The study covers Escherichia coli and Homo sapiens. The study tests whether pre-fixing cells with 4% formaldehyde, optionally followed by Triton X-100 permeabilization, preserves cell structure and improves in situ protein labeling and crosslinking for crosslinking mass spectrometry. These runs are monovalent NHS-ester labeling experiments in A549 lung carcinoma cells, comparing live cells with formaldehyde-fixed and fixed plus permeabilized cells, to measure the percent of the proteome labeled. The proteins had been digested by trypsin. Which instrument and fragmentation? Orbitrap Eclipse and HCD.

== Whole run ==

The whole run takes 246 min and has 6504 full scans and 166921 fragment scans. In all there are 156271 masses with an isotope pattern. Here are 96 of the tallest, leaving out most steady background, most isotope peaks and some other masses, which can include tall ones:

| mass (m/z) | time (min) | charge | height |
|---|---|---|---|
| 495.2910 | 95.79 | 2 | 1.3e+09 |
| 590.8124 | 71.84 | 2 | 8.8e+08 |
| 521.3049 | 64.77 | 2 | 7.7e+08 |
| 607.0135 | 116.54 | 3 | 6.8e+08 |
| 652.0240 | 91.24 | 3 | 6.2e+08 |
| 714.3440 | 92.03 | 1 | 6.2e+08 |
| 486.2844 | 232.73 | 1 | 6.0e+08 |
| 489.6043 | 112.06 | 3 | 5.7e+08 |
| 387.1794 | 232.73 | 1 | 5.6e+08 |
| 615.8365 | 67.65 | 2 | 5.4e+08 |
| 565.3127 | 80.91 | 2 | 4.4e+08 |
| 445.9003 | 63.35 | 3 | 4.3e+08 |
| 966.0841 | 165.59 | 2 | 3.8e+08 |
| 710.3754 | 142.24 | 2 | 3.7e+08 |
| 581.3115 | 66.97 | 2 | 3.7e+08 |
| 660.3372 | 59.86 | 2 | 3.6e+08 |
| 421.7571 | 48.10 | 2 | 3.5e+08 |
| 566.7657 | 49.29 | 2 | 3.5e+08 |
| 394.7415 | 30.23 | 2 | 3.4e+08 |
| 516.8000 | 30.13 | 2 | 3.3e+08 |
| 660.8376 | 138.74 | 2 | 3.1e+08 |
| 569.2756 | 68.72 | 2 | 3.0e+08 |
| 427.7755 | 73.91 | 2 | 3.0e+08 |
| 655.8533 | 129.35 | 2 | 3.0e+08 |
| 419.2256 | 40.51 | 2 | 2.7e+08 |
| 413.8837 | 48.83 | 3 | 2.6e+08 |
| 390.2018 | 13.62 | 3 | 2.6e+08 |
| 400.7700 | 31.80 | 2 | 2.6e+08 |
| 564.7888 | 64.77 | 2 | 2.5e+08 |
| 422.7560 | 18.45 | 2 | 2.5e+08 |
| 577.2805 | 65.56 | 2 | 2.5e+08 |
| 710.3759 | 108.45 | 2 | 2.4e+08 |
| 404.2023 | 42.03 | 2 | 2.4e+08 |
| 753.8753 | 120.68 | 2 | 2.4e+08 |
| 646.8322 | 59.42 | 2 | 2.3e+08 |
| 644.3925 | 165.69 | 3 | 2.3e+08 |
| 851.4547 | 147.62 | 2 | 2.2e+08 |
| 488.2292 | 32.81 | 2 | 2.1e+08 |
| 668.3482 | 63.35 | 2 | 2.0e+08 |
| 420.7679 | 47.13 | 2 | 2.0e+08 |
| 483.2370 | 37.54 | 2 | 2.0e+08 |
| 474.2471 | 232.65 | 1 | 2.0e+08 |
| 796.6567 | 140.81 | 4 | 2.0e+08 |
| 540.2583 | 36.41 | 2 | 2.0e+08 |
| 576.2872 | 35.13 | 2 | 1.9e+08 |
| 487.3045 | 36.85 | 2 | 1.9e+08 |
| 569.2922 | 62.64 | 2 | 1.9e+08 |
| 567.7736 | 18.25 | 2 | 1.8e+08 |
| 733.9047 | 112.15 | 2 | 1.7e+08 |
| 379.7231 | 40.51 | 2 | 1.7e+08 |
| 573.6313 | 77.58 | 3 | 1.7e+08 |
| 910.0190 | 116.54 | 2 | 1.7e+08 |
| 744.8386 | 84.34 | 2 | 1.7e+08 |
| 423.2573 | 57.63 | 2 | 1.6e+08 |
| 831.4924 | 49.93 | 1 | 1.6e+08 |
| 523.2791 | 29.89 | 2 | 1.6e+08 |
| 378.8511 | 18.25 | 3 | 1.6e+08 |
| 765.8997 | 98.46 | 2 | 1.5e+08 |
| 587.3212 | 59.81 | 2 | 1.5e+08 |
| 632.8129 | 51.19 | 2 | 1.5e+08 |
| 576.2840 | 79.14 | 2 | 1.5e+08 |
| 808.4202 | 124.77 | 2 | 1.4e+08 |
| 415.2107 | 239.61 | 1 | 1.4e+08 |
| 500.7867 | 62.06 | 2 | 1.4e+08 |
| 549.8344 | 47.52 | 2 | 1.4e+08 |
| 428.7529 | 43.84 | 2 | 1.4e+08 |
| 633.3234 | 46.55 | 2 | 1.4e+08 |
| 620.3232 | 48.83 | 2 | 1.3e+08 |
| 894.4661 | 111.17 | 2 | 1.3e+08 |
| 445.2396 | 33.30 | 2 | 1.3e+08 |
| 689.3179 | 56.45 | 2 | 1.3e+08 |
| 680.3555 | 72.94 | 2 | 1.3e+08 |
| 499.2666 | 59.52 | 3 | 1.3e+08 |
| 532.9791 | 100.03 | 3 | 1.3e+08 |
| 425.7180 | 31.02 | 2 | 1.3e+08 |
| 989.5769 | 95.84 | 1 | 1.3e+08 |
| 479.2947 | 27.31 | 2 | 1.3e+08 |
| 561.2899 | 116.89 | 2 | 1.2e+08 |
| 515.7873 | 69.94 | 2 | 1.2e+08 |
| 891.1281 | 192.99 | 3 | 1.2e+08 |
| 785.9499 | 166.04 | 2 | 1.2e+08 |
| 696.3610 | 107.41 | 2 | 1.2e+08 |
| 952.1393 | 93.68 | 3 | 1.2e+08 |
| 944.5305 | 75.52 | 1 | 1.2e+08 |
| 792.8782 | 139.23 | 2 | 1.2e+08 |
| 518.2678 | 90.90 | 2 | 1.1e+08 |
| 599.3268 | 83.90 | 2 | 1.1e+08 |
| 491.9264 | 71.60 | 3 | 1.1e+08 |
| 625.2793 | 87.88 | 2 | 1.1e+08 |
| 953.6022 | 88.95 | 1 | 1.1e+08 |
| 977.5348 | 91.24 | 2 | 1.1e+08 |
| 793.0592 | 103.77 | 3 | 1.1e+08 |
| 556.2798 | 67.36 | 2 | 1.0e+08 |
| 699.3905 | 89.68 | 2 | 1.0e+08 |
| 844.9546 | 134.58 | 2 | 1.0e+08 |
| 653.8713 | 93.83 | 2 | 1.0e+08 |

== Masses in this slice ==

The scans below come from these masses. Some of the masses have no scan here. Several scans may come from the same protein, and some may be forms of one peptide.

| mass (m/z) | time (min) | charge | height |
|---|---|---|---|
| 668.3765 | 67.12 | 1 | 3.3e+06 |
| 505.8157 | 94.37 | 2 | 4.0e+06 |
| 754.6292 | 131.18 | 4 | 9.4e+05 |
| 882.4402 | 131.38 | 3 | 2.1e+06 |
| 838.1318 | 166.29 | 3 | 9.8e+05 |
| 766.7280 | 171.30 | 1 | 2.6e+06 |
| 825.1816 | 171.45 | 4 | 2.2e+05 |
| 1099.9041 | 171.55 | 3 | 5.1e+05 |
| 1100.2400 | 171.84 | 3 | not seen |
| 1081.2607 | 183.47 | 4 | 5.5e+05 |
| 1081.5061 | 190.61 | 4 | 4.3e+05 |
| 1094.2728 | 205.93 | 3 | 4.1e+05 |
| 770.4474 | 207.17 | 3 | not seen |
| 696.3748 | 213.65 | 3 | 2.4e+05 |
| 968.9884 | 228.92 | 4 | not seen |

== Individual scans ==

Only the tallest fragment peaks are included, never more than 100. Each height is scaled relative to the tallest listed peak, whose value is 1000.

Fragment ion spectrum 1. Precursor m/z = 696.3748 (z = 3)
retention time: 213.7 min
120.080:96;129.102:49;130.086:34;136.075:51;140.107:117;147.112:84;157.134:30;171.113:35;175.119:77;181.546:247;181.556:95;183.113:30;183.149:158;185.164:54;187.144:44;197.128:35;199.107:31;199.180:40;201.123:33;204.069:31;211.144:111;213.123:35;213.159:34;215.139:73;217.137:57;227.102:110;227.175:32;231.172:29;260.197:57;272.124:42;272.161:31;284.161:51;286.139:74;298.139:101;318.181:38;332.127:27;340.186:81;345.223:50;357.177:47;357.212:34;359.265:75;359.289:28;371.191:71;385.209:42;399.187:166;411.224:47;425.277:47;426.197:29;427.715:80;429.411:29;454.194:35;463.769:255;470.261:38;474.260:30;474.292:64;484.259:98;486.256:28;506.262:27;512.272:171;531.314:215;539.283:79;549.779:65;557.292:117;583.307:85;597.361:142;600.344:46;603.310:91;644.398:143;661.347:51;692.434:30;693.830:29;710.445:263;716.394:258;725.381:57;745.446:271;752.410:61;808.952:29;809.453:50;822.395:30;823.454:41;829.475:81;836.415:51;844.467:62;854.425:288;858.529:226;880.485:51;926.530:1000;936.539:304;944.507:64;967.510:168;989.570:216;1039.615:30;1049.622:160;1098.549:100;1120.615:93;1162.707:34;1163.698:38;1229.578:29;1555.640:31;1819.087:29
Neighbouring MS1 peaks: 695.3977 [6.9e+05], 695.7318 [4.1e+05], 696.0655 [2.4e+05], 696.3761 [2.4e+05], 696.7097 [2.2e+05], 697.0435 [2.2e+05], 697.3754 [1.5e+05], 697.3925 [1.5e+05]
Fragment ions:
854.425 b8+
745.446 y7+
858.529 y8+
989.570 y9+
531.314 y5+
967.510 b9+
644.398 y6+
557.292 b5+
298.139 internal-PAE
1098.549 b10+
484.259 b9++
1120.615 y10+
147.112 y1+
427.715 b8++
539.283 b5-H2O+
359.265 y3+
286.139 internal-GDL
549.779 b10++
474.292 y4+
260.197 y2+
725.381 b7+
836.415 b8-H2O+
129.102 y1-H2O+
411.224 internal-PAEL
357.177 b3+
272.124 internal-GDV
385.209 internal-IGDV
470.261 b4+
130.086 y1-NH3+
272.161 internal-TIG
157.134 a1+
Possible peptides:
1. K(prop)GDLSPAELMMLTIGDVIK (possible, 55%)
2. (prop)-KGDLSPAELMMLTIGDVIK (unlikely, 20%)
3. none of these (unlikely, 25%)

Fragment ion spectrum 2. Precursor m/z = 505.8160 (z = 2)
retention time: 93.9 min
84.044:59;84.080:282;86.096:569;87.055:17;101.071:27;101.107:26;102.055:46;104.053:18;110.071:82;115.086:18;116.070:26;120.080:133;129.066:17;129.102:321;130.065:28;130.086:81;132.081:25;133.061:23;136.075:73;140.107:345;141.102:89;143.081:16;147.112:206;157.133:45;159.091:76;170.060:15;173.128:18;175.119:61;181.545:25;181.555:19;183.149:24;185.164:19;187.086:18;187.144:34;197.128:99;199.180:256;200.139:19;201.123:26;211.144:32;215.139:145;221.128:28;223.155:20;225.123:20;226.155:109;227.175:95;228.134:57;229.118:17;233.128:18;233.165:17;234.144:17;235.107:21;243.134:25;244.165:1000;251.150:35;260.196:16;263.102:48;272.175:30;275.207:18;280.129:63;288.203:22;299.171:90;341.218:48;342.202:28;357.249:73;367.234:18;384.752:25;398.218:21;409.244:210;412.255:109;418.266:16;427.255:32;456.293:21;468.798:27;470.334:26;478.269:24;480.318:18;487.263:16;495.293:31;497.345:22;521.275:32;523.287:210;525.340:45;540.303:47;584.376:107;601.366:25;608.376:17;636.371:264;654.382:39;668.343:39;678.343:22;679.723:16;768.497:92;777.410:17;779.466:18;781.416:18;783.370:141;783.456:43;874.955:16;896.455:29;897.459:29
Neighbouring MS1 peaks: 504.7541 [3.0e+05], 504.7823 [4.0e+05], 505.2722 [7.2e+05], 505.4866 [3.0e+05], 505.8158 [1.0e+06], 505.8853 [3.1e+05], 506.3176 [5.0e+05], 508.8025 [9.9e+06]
Fragment ions:
244.165 y2+
86.096 imm(L/I)
129.102 y1-H2O+
84.080 imm(K-NH3)
636.371 b6-H2O+
523.287 b5-H2O+
147.112 y1+
226.155 y2-H2O+
130.086 y1-NH3+
357.249 y3+
654.382 b6+
101.107 a1+
470.334 y4+
Possible peptides:
1. KDSLPLLPK (probable, 90%)

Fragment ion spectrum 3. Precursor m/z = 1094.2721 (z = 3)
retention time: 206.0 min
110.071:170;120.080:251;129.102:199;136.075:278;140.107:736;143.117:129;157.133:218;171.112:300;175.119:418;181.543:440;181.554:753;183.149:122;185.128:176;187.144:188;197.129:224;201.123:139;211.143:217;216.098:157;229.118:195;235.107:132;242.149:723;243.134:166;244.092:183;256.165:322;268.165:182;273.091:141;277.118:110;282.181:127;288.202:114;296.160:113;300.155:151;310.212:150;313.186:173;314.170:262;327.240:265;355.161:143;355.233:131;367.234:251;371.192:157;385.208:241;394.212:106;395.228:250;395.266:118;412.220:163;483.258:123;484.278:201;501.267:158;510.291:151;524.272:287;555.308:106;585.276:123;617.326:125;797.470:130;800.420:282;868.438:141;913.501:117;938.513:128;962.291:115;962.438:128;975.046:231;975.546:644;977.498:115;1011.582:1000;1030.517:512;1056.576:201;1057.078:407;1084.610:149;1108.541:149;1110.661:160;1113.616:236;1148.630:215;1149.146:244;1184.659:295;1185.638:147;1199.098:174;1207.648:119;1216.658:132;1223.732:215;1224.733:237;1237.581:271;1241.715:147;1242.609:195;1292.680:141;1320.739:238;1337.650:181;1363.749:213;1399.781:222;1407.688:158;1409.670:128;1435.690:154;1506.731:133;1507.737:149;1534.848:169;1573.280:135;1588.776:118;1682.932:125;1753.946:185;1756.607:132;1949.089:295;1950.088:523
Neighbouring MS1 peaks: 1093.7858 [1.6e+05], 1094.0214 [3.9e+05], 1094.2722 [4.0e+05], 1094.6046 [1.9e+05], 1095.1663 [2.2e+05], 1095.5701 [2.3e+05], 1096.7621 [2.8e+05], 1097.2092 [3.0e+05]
Fragment ions:
1011.582 y8+
242.149 b3+
975.546 y17++ isotope
1950.088 y17+ isotope
175.119 y1+
1057.078 y18++ isotope
256.165 internal-AAL
171.112 b2+
1949.089 y17+
800.420 b9+
136.075 imm(Y)
327.240 a4+
314.170 internal-ALE
120.080 imm(F)
385.208 internal-AALE
1224.733 y10+ isotope
975.046 y17++
1148.630 y20++
1223.732 y10+
484.278 b5+
1056.576 y18++
268.165 internal-PVA
110.071 imm(H)
1534.848 y13+
1110.661 y9+
216.098 internal-ASG
300.155 y5-H2O++
310.212 internal-LVP
355.233 b4+
143.117 a2+
617.326 y5+
395.266 internal-PK(prop)L
913.501 b10+
288.202 y2+
296.160 internal-ALE-H2O
555.308 b6+
Possible peptides:
1. VAALEASGTLAALYPVAFSSHLVPK(prop)LAEELR selected as M+1 (probable, 90%)

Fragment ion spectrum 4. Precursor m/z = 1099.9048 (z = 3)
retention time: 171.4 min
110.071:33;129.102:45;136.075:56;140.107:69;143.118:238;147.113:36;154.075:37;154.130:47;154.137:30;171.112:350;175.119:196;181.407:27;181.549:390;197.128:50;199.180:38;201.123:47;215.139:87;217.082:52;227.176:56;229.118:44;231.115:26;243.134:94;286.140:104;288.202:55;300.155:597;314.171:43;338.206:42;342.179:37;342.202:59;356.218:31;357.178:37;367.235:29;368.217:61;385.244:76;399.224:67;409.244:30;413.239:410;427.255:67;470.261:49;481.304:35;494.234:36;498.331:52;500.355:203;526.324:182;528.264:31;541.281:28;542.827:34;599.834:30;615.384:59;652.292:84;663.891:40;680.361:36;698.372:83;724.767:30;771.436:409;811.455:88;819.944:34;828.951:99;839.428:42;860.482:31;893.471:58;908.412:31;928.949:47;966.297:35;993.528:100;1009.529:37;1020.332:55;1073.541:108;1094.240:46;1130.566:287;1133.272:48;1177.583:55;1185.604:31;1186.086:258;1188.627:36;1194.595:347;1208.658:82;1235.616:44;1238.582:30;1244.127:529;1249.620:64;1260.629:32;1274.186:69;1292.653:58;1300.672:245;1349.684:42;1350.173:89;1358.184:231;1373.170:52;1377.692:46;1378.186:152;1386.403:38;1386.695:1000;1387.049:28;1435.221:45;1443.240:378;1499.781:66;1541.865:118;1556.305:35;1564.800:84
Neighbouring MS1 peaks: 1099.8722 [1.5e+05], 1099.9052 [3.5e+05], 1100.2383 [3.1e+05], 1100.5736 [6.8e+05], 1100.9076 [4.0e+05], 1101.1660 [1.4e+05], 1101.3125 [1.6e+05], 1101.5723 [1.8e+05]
Fragment ions:
1386.695 y23++
300.155 b3+
1244.127 y20++
413.239 b4+
771.436 y12++
1443.240 y24++
171.112 b2+
1194.595 y19++
1130.566 y18++
1186.086 y19-NH3++
1300.672 y21++
143.118 a2+
1358.184 y22++
500.355 y4+
175.119 y1+
526.324 b5+
1378.186 y23-NH3++
1541.865 y12+
1073.541 y17++
286.140 internal-LGD
993.528 y16++
828.951 y13++
243.134 internal-EL
811.455 b8+
215.139 internal-EL-CO
698.372 b7+
385.244 a4+
399.224 internal-LLGD
427.255 internal-IEK(prop)
1499.781 y25++
615.384 y5+
342.202 internal-VEL
893.471 y14++
227.176 internal-LL
288.202 y2+
498.331 a5+
201.123 internal-SL
1377.692 y23-H2O++
1235.616 y20-NH3++
229.118 internal-VE
314.171 internal-EK(prop)
338.206 internal-ELL-H2O
663.891 y10++
199.180 internal-LL-CO
342.179 internal-VQN
680.361 b7-H2O+
542.827 y8++
819.944 y13-H2O++
356.218 internal-ELL
409.244 internal-IEK(prop)-H2O
Possible peptides:
1. AVELLGDIVQNC(cam)SLEDSQIEK(prop)ERDVILR (probable, 85%)
2. none of these (unlikely, 15%)

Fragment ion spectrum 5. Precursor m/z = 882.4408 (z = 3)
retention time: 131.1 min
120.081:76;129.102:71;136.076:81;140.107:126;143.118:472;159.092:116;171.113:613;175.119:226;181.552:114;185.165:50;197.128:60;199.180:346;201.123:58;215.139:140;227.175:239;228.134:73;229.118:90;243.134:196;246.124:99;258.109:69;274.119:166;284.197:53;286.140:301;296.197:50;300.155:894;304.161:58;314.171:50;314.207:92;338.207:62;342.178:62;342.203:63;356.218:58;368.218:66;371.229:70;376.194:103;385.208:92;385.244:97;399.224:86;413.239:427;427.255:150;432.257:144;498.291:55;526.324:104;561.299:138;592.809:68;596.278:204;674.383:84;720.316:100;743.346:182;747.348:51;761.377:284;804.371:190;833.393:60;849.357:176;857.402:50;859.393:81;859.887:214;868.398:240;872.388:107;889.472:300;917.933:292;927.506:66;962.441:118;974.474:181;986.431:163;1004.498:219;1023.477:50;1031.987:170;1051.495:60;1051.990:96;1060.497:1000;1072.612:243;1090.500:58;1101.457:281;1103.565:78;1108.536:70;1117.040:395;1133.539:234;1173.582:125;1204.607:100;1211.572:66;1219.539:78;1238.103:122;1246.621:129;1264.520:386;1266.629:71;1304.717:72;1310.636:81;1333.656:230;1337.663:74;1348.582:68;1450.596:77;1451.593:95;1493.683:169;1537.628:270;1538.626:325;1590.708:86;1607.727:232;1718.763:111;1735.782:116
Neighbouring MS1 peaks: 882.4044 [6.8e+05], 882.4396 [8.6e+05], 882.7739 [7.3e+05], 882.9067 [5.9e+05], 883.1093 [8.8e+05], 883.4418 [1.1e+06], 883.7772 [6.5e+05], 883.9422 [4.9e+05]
Compared with scan 4, this peptide measures about 652.39 Da lighter. Shared peaks include that scan's b2+, b3+, b4+, b5+ and y1+. Moved by the same mass, divided by the ion's charge: scan 4's y12+ to 889.472 (y7+ here), y17++ to 747.348 (y12++ here), y18++ to 804.371 (y13++ here), y19++ to 868.398 (y14++ here), y20++ to 917.933 (y15++ here).
Fragment ions:
1060.497 y18++
300.155 b3+
171.113 b2+
143.118 a2+
413.239 b4+
1117.040 y19++
286.140 internal-LGD
889.472 y7+
917.933 y15++
868.398 y14++
1133.539 y9+
1607.727 y13+
1333.656 y11+
175.119 y1+
1004.498 y8+
859.887 y14-NH3++
243.134 internal-EL
804.371 y13++
974.474 y16++
1031.987 y17++
1493.683 y12+
432.257 y3+
215.139 internal-EL-CO
561.299 y4+
1246.621 y10+
1173.582 y20++
1238.103 y21++
1735.782 y14+
1718.763 y14-NH3+
526.324 b5+
385.244 a4+
1051.990 y18-NH3++
385.208 internal-GDIV
229.118 internal-VE
1590.708 y13-NH3+
399.224 internal-LLGD
674.383 y5+
859.393 y14-H2O++
228.134 internal-VQ
371.229 internal-IEK
1108.536 y19-NH3++
342.203 internal-VEL
342.178 internal-VQN
338.207 internal-ELL-H2O
1051.495 y18-H2O++
356.218 internal-ELL
201.123 internal-SL
304.161 y2+
284.197 internal-LLG
747.348 y12++
1023.477 y17-NH3++
Possible peptides:
1. AVELLGDIVQNC(cam)SLEDSQIEKER (confident, 99%)
Probably co-isolated: LISWYDNEFGYSNR, charge 2, m/z 882.40; its peaks: b2+ 227.175, b3+ 314.207, y3+ 376.194, y5+ 596.278, y6+ 743.346, y7+ 872.388, y8+ 986.431, y9+ 1101.457, y10+ 1264.520, y11+ 1450.596, y12+ 1537.628

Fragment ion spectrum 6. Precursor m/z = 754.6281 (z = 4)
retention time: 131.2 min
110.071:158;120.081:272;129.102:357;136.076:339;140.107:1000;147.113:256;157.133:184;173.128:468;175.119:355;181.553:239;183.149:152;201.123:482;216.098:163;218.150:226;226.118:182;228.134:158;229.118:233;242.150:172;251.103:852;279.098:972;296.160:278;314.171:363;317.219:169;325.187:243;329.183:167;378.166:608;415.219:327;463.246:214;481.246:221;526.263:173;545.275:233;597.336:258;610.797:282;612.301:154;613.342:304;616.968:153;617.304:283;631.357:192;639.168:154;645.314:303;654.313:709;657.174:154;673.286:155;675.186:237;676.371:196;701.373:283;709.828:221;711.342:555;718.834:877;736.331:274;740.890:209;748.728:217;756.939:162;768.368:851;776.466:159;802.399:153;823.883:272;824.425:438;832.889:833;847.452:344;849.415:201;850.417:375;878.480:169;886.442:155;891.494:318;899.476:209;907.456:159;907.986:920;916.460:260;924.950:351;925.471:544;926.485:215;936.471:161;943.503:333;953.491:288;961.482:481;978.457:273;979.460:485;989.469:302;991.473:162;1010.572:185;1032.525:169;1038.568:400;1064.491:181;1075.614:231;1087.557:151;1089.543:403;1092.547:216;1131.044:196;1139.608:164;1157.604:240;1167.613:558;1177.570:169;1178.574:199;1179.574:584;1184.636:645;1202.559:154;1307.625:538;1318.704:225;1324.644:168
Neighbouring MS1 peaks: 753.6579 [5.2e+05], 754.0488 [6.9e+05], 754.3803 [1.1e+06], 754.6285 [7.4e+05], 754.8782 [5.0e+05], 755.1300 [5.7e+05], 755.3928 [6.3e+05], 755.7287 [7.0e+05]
Fragment ions:
718.834 y13++
768.368 y14++
832.889 y15++
654.313 y12++
1167.613 b11+
711.342 y6+
1307.625 y12+
961.482 y8+
824.425 y7+
1089.543 y10+
1038.568 b10+
314.171 internal-ALE
175.119 y1+
924.950 y16++
136.076 imm(Y)
613.342 b5+
989.469 y17++
617.304 y16+++ isotope
610.797 y11++
296.160 internal-ALE-H2O
823.883 y15-H2O++
325.187 b3-H2O+
545.275 y10++
709.828 y13-H2O++
481.246 y8++
463.246 b9++
740.890 b13++
676.371 b12++
1010.572 a10+
526.263 y4+
1032.525 y9+
329.183 internal-GSAL
216.098 internal-GSA
110.071 imm(H)
616.968 y16+++
Possible peptides:
1. GTK(prop)NRPGSALEK(prop)EVESMGAHLNAYSTR (probable, 90%)

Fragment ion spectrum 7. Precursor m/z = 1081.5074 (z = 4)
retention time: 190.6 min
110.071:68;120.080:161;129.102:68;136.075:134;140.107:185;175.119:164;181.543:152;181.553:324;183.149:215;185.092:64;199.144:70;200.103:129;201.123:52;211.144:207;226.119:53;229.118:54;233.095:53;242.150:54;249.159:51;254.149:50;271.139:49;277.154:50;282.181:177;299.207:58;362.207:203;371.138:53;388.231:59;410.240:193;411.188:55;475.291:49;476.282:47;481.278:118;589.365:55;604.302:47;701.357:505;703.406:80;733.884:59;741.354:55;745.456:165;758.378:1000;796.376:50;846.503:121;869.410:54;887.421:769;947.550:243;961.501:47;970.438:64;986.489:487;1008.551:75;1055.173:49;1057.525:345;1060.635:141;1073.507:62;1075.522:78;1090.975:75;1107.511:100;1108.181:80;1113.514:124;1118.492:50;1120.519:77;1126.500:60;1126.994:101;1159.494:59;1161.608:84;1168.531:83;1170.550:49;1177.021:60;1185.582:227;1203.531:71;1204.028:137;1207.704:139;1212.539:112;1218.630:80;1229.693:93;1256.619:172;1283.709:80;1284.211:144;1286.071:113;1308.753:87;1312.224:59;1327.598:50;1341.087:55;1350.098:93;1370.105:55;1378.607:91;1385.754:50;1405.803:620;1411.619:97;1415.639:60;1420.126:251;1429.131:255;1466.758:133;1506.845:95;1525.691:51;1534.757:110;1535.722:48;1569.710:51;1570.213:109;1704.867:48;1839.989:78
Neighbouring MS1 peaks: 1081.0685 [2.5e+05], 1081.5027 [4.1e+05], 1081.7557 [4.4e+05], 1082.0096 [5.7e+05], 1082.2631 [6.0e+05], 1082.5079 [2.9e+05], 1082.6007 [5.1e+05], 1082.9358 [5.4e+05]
Fragment ions:
758.378 y7+
887.421 y8+
701.357 y6+
986.489 y9+
1057.525 y10+
1429.131 b25++
1420.126 b25-H2O++
1185.582 y11+
183.149 internal-PL-CO
211.144 internal-PL
410.240 internal-PLAQ
282.181 internal-PLA
1256.619 y12+
175.119 y1+
120.080 imm(F)
1204.028 b21-NH3++
136.075 imm(Y)
1466.758 y14+
200.103 internal-AQ
481.278 internal-PLAQA
1286.071 b22++
1212.539 b21++
1570.213 b28++ isotope
1126.994 b19++ isotope
1350.098 b23++
1378.607 b24++
1090.975 b18++
1203.531 b21-H2O++
199.144 internal-VV
110.071 imm(H)
185.092 internal-PS
1126.500 b19++
1177.021 b20++
733.884 y14++
388.231 y3+
741.354 y7-NH3+
1341.087 b23-H2O++
1370.105 b24-NH3++
229.118 internal-VE
869.410 y8-H2O+
371.138 b3-H2O+
233.095 a2+
201.123 internal-VE-CO
1569.710 b28++
1525.691 b27-NH3++
249.159 internal-YL-CO
277.154 internal-YL
271.139 internal-AQA
604.302 y5+
Possible peptides:
1. EMQEN(deam)DASMRDVVFNYLHATAFQGTPLAQAVEGPSENVR (possible, 45%)
2. EMQENDASMRDVVFN(deam)YLHATAFQGTPLAQAVEGPSENVR (unlikely, 35%)
3. none of these (unlikely, 20%)

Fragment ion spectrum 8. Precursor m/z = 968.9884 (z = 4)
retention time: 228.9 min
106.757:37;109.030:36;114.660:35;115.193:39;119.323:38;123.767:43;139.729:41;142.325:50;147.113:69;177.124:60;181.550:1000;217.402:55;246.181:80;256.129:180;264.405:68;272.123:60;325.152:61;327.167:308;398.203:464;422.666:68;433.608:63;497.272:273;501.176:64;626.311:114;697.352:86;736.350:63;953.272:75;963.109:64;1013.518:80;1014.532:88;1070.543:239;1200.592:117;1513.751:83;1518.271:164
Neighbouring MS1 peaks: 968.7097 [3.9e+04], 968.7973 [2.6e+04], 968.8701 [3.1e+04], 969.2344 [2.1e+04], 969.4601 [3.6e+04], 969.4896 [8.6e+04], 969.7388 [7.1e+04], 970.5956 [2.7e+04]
Fragment ions:
398.203 b5+
327.167 b4+
497.272 b6+
1070.543 y11+
256.129 b3+
626.311 b7+
697.352 b8+
246.181 y2+
1013.518 y10+
147.113 y1+
272.123 internal-EAA
Possible peptides:
1. (ac)-AAAAAVEAAAPMGALWGLVHDFVVGQQEGPADQVAADVK (probable, 90%)

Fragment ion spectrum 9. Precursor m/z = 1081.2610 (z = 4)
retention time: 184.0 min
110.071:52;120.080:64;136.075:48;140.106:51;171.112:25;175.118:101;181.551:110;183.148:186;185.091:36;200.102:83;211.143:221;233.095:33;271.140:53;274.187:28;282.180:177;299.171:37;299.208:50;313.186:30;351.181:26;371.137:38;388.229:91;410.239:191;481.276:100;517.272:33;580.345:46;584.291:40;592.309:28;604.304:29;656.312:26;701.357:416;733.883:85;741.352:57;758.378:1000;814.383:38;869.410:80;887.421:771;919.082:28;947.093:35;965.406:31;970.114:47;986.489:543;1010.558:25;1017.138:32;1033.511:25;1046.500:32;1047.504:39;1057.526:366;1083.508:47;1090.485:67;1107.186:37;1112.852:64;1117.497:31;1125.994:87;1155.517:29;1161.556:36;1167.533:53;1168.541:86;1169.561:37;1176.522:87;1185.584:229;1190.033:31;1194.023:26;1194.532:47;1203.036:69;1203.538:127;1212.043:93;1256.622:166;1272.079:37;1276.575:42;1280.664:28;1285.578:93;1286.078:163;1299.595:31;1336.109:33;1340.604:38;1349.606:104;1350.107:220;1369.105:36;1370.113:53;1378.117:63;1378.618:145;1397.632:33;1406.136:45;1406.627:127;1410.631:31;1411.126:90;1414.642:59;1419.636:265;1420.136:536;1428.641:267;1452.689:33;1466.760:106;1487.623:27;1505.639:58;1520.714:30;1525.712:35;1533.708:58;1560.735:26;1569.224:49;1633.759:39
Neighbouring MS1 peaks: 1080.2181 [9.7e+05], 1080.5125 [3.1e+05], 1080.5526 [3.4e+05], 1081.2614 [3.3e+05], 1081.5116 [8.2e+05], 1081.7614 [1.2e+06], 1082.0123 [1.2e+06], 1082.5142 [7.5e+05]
Fragment ions:
758.378 y7+
887.421 y8+
986.489 y9+
1420.136 b25-NH3++
701.357 y6+
1057.526 y10+
1428.641 b25++
1419.636 b25-H2O++
1185.584 y11+
211.143 internal-PL
1350.107 b23++ isotope
410.239 internal-PLAQ
183.148 internal-PL-CO
282.180 internal-PLA
1256.622 y12+
1286.078 b22++ isotope
1378.618 b24++ isotope
1203.538 b21-NH3++
1466.760 y14+
1349.606 b23++
175.118 y1+
481.276 internal-PLAQA
1212.043 b21++
1285.578 b22++
388.229 y3+
1125.994 b19++
1176.522 b20++
733.883 y14++
200.102 internal-AQ
869.410 y8-H2O+
1203.036 b21-H2O++
1090.485 b18++
120.080 imm(F)
1112.852 b30+++
1378.117 b24++
1505.639 b13+
1533.708 b27++
741.352 y7-NH3+
271.140 internal-AQA
110.071 imm(H)
1569.224 b28++
136.075 imm(Y)
580.345 internal-PLAQAV
1276.575 b22-H2O++
584.291 y11-H2O++
371.137 b3-H2O+
1340.604 b23-H2O++
299.171 internal-QAV
185.091 internal-PS
1369.105 b24-H2O++
233.095 a2+
517.272 y4+
965.406 b16++
313.186 internal-LAQ
604.304 y5+
274.187 y2+
919.082 b24+++
1487.623 b13-H2O+
351.181 y6++
171.112 internal-AV
Possible peptides:
1. EMQENDASMRDVVFNYLHATAFQGTPLAQAVEGPSENVR (confident, 99%)

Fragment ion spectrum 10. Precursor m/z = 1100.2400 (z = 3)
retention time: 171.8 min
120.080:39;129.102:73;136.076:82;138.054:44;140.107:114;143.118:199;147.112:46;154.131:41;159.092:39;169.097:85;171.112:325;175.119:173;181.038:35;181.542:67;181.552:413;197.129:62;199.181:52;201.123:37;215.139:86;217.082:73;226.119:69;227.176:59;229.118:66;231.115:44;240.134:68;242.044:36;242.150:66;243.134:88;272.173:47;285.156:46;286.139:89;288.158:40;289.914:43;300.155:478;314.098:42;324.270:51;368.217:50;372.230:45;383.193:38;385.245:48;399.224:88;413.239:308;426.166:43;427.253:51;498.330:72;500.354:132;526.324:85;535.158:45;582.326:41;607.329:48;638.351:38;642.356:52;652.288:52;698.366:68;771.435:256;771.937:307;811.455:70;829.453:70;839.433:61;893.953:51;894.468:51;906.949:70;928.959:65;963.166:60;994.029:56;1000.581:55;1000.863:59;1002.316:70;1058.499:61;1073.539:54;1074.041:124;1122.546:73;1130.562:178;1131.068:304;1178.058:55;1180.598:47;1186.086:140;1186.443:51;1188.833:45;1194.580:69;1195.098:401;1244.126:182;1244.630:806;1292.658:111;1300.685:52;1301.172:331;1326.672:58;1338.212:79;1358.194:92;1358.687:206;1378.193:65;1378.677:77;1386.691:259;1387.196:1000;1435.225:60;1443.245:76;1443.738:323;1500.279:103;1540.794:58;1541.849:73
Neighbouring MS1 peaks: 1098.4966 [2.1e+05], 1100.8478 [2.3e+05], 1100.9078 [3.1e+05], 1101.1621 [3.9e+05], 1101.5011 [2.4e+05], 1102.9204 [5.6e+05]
Relative to scan 4, the neutral mass is about 1.01 Da heavier. Shared peaks include that scan's b2+, b3+, b4+, b5+, b7+, b8+, y1+ and y4+. Shifted by that mass, divided by the ion's charge: that scan's y12++ to 771.937, y13++ to 829.453, y16++ to 994.029, y17++ to 1074.041, y18++ to 1131.068.
Fragment ions:
1387.196 y23++
1244.630 y20++
300.155 b3+
1195.098 y19++
1301.172 y21++
171.112 b2+
1443.738 y24++
413.239 b4+
771.937 y12++
1131.068 y18++
1358.687 y22++
143.118 a2+
175.119 y1+
1186.086 y19-H2O++
500.354 y4+
1074.041 y17++
1292.658 y21-NH3++
1500.279 y25++
286.139 internal-LGD
399.224 internal-LLGD
243.134 internal-EL
215.139 internal-EL-CO
526.324 b5+
1378.677 y23-NH3++
1122.546 y18-NH3++
498.330 a5+
829.453 y13++
811.455 b8+
698.366 b7+
229.118 internal-VE
242.150 internal-QI
1378.193 y23-H2O++
1435.225 y24-NH3++
227.176 internal-LL
994.029 y16++
199.181 internal-LL-CO
385.245 a4+
201.123 internal-SL
Possible peptides:
1. AVELLGDIVQNC(cam)SLEDSQIEK(cam)ERDVILR (possible, 55%)
2. AVELLGDIVQNC(cam)SLEDSQIEKERD(cam)VILR (unlikely, 10%)
3. AVELLGDIVQNC(cam)SLEDSQIEKE(cam)RDVILR (unlikely, 5%)
4. AVELLGDIVQNC(cam)SLEDSQIE(cam)KERDVILR (unlikely, 5%)
5. none of these (unlikely, 25%)

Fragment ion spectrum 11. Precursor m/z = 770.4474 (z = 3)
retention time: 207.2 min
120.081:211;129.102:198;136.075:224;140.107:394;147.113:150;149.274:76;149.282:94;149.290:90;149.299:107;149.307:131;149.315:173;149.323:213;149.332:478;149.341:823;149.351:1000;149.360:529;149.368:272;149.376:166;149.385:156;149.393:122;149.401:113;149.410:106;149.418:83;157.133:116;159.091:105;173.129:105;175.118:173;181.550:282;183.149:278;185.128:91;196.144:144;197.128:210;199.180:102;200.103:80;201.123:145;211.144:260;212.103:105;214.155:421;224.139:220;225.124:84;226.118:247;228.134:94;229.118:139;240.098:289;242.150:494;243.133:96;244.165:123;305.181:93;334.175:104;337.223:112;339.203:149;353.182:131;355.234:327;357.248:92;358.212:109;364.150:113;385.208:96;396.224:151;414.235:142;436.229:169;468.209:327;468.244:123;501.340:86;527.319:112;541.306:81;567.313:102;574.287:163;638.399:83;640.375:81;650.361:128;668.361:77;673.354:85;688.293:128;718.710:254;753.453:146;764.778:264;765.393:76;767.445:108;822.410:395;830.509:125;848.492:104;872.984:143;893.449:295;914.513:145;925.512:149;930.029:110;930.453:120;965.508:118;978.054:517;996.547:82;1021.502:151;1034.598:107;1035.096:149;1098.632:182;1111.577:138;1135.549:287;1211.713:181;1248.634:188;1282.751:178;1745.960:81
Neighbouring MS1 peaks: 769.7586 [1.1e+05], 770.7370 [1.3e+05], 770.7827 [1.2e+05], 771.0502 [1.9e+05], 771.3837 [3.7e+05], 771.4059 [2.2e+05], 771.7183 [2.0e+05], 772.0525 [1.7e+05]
Fragment ions:
978.054 y16++
242.150 b2+
214.155 a2+
355.234 b3+
764.778 precursor-NH3+++
224.139 b2-H2O+
120.081 imm(F)
129.102 y1-H2O+
1211.713 b11+
1282.751 y10+
574.287 internal-PIFTD
147.113 y1+
1035.096 y17++ isotope
914.513 y7+
872.984 y14++
364.150 internal-FTD
337.223 b3-H2O+
358.212 internal-PIF
767.445 y6+
1034.598 y17++
501.340 y4+
673.354 internal-PIFTDV
225.124 b2-NH3+
638.399 y5+
541.306 y8-NH3++
Possible peptides:
1. QLIPIFTDVALK(prop)FEHQLIK (probable, 90%)

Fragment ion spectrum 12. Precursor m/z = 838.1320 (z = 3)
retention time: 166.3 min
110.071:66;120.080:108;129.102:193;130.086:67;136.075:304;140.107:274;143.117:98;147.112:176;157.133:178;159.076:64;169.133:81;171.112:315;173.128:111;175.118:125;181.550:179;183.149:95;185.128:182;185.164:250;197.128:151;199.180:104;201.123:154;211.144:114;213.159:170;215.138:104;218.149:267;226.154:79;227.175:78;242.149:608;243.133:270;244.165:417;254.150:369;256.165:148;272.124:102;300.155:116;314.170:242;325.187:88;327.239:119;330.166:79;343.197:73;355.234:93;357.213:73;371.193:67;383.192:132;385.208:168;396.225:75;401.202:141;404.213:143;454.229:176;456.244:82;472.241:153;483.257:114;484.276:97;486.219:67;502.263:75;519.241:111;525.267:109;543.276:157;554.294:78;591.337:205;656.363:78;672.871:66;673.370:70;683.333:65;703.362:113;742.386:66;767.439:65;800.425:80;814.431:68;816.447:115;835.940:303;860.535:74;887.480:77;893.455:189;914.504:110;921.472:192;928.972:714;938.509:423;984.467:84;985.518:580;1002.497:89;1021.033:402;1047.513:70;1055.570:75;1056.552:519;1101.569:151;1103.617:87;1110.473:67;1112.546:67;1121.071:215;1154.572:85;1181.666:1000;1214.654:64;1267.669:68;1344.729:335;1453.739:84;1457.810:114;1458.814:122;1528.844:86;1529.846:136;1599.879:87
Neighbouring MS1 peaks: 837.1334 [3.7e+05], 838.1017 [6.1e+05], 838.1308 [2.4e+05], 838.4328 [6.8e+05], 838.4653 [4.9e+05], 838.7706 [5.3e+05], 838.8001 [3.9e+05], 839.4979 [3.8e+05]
Fragment ions:
1181.666 y11+
242.149 b3+
244.165 y2+
1344.729 y12+
171.112 b2+
136.075 imm(Y)
314.170 internal-ALE
591.337 y11++
129.102 y1-H2O+
147.112 y1+
385.208 internal-AALE
256.165 internal-AAL
401.202 internal-LEAS
1529.846 y14+ isotope
1458.814 y13+ isotope
327.239 a4+
1457.810 y13+
914.504 y8+
120.080 imm(F)
143.117 a2+
484.276 b5+
355.234 b4+
1599.879 y15+
1528.844 y14+
226.154 y2-H2O+
1055.570 b12+
502.263 internal-PVAFS
357.213 internal-TLAA
343.197 internal-GTLA
673.370 y12++ isotope
130.086 y1-NH3+
672.871 y12++
110.071 imm(H)
767.439 y7+
Possible peptides:
1. VAALEASGTLAALYPVAFSSHLVPK (confident, 99%)

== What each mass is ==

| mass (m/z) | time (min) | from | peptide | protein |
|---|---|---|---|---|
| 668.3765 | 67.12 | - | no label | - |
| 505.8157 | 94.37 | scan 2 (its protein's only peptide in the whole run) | KDSLPLLPK | ZFPM2 (rests on one peptide) |
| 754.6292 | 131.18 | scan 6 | GTK(prop)NRPGSALEK(prop)EVESMGAHLNAYSTR | UQCRC1 |
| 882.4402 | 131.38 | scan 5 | AVELLGDIVQNC(cam)SLEDSQIEKER | UQCRC1 |
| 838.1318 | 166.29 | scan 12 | VAALEASGTLAALYPVAFSSHLVPK | MMS19 |
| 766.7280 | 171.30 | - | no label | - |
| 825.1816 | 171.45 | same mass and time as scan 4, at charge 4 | AVELLGDIVQNC(cam)SLEDSQIEK(prop)ERDVILR | UQCRC1 |
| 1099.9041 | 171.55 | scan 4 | AVELLGDIVQNC(cam)SLEDSQIEK(prop)ERDVILR | UQCRC1 |
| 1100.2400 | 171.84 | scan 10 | AVELLGDIVQNC(cam)SLEDSQIEK(cam)ERDVILR (uncertain) | UQCRC1, if the peptide is right |
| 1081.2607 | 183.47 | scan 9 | EMQENDASMRDVVFNYLHATAFQGTPLAQAVEGPSENVR | UQCRC1 |
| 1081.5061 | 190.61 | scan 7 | EMQEN(deam)DASMRDVVFNYLHATAFQGTPLAQAVEGPSENVR (only a guess) | UQCRC1, if the peptide is right |
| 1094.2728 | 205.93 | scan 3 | VAALEASGTLAALYPVAFSSHLVPK(prop)LAEELR selected as M+1 | MMS19 |
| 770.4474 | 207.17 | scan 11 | QLIPIFTDVALK(prop)FEHQLIK | GTF3C4 |
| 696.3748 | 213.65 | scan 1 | K(prop)GDLSPAELMMLTIGDVIK (uncertain) | ELP3, if the peptide is right |
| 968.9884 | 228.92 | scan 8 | (ac)-AAAAAVEAAAPMGALWGLVHDFVVGQQEGPADQVAADVK | MMS19 |

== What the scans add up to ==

- Scans 3, 8 and 12: 3 peptides of MMS19 nucleotide excision repair protein homolog (MMS19, Q96T76). These scans cover residues 2-40 and 504-534 of its 1030 residues.
- Scans 4, 5, 6 and 9: 4 peptides of Cytochrome b-c1 complex subunit 1, mitochondrial (UQCRC1, P31930). These scans cover residues 100-126 and 143-209 of its 480 residues. Scans 7 and 10 may belong here too.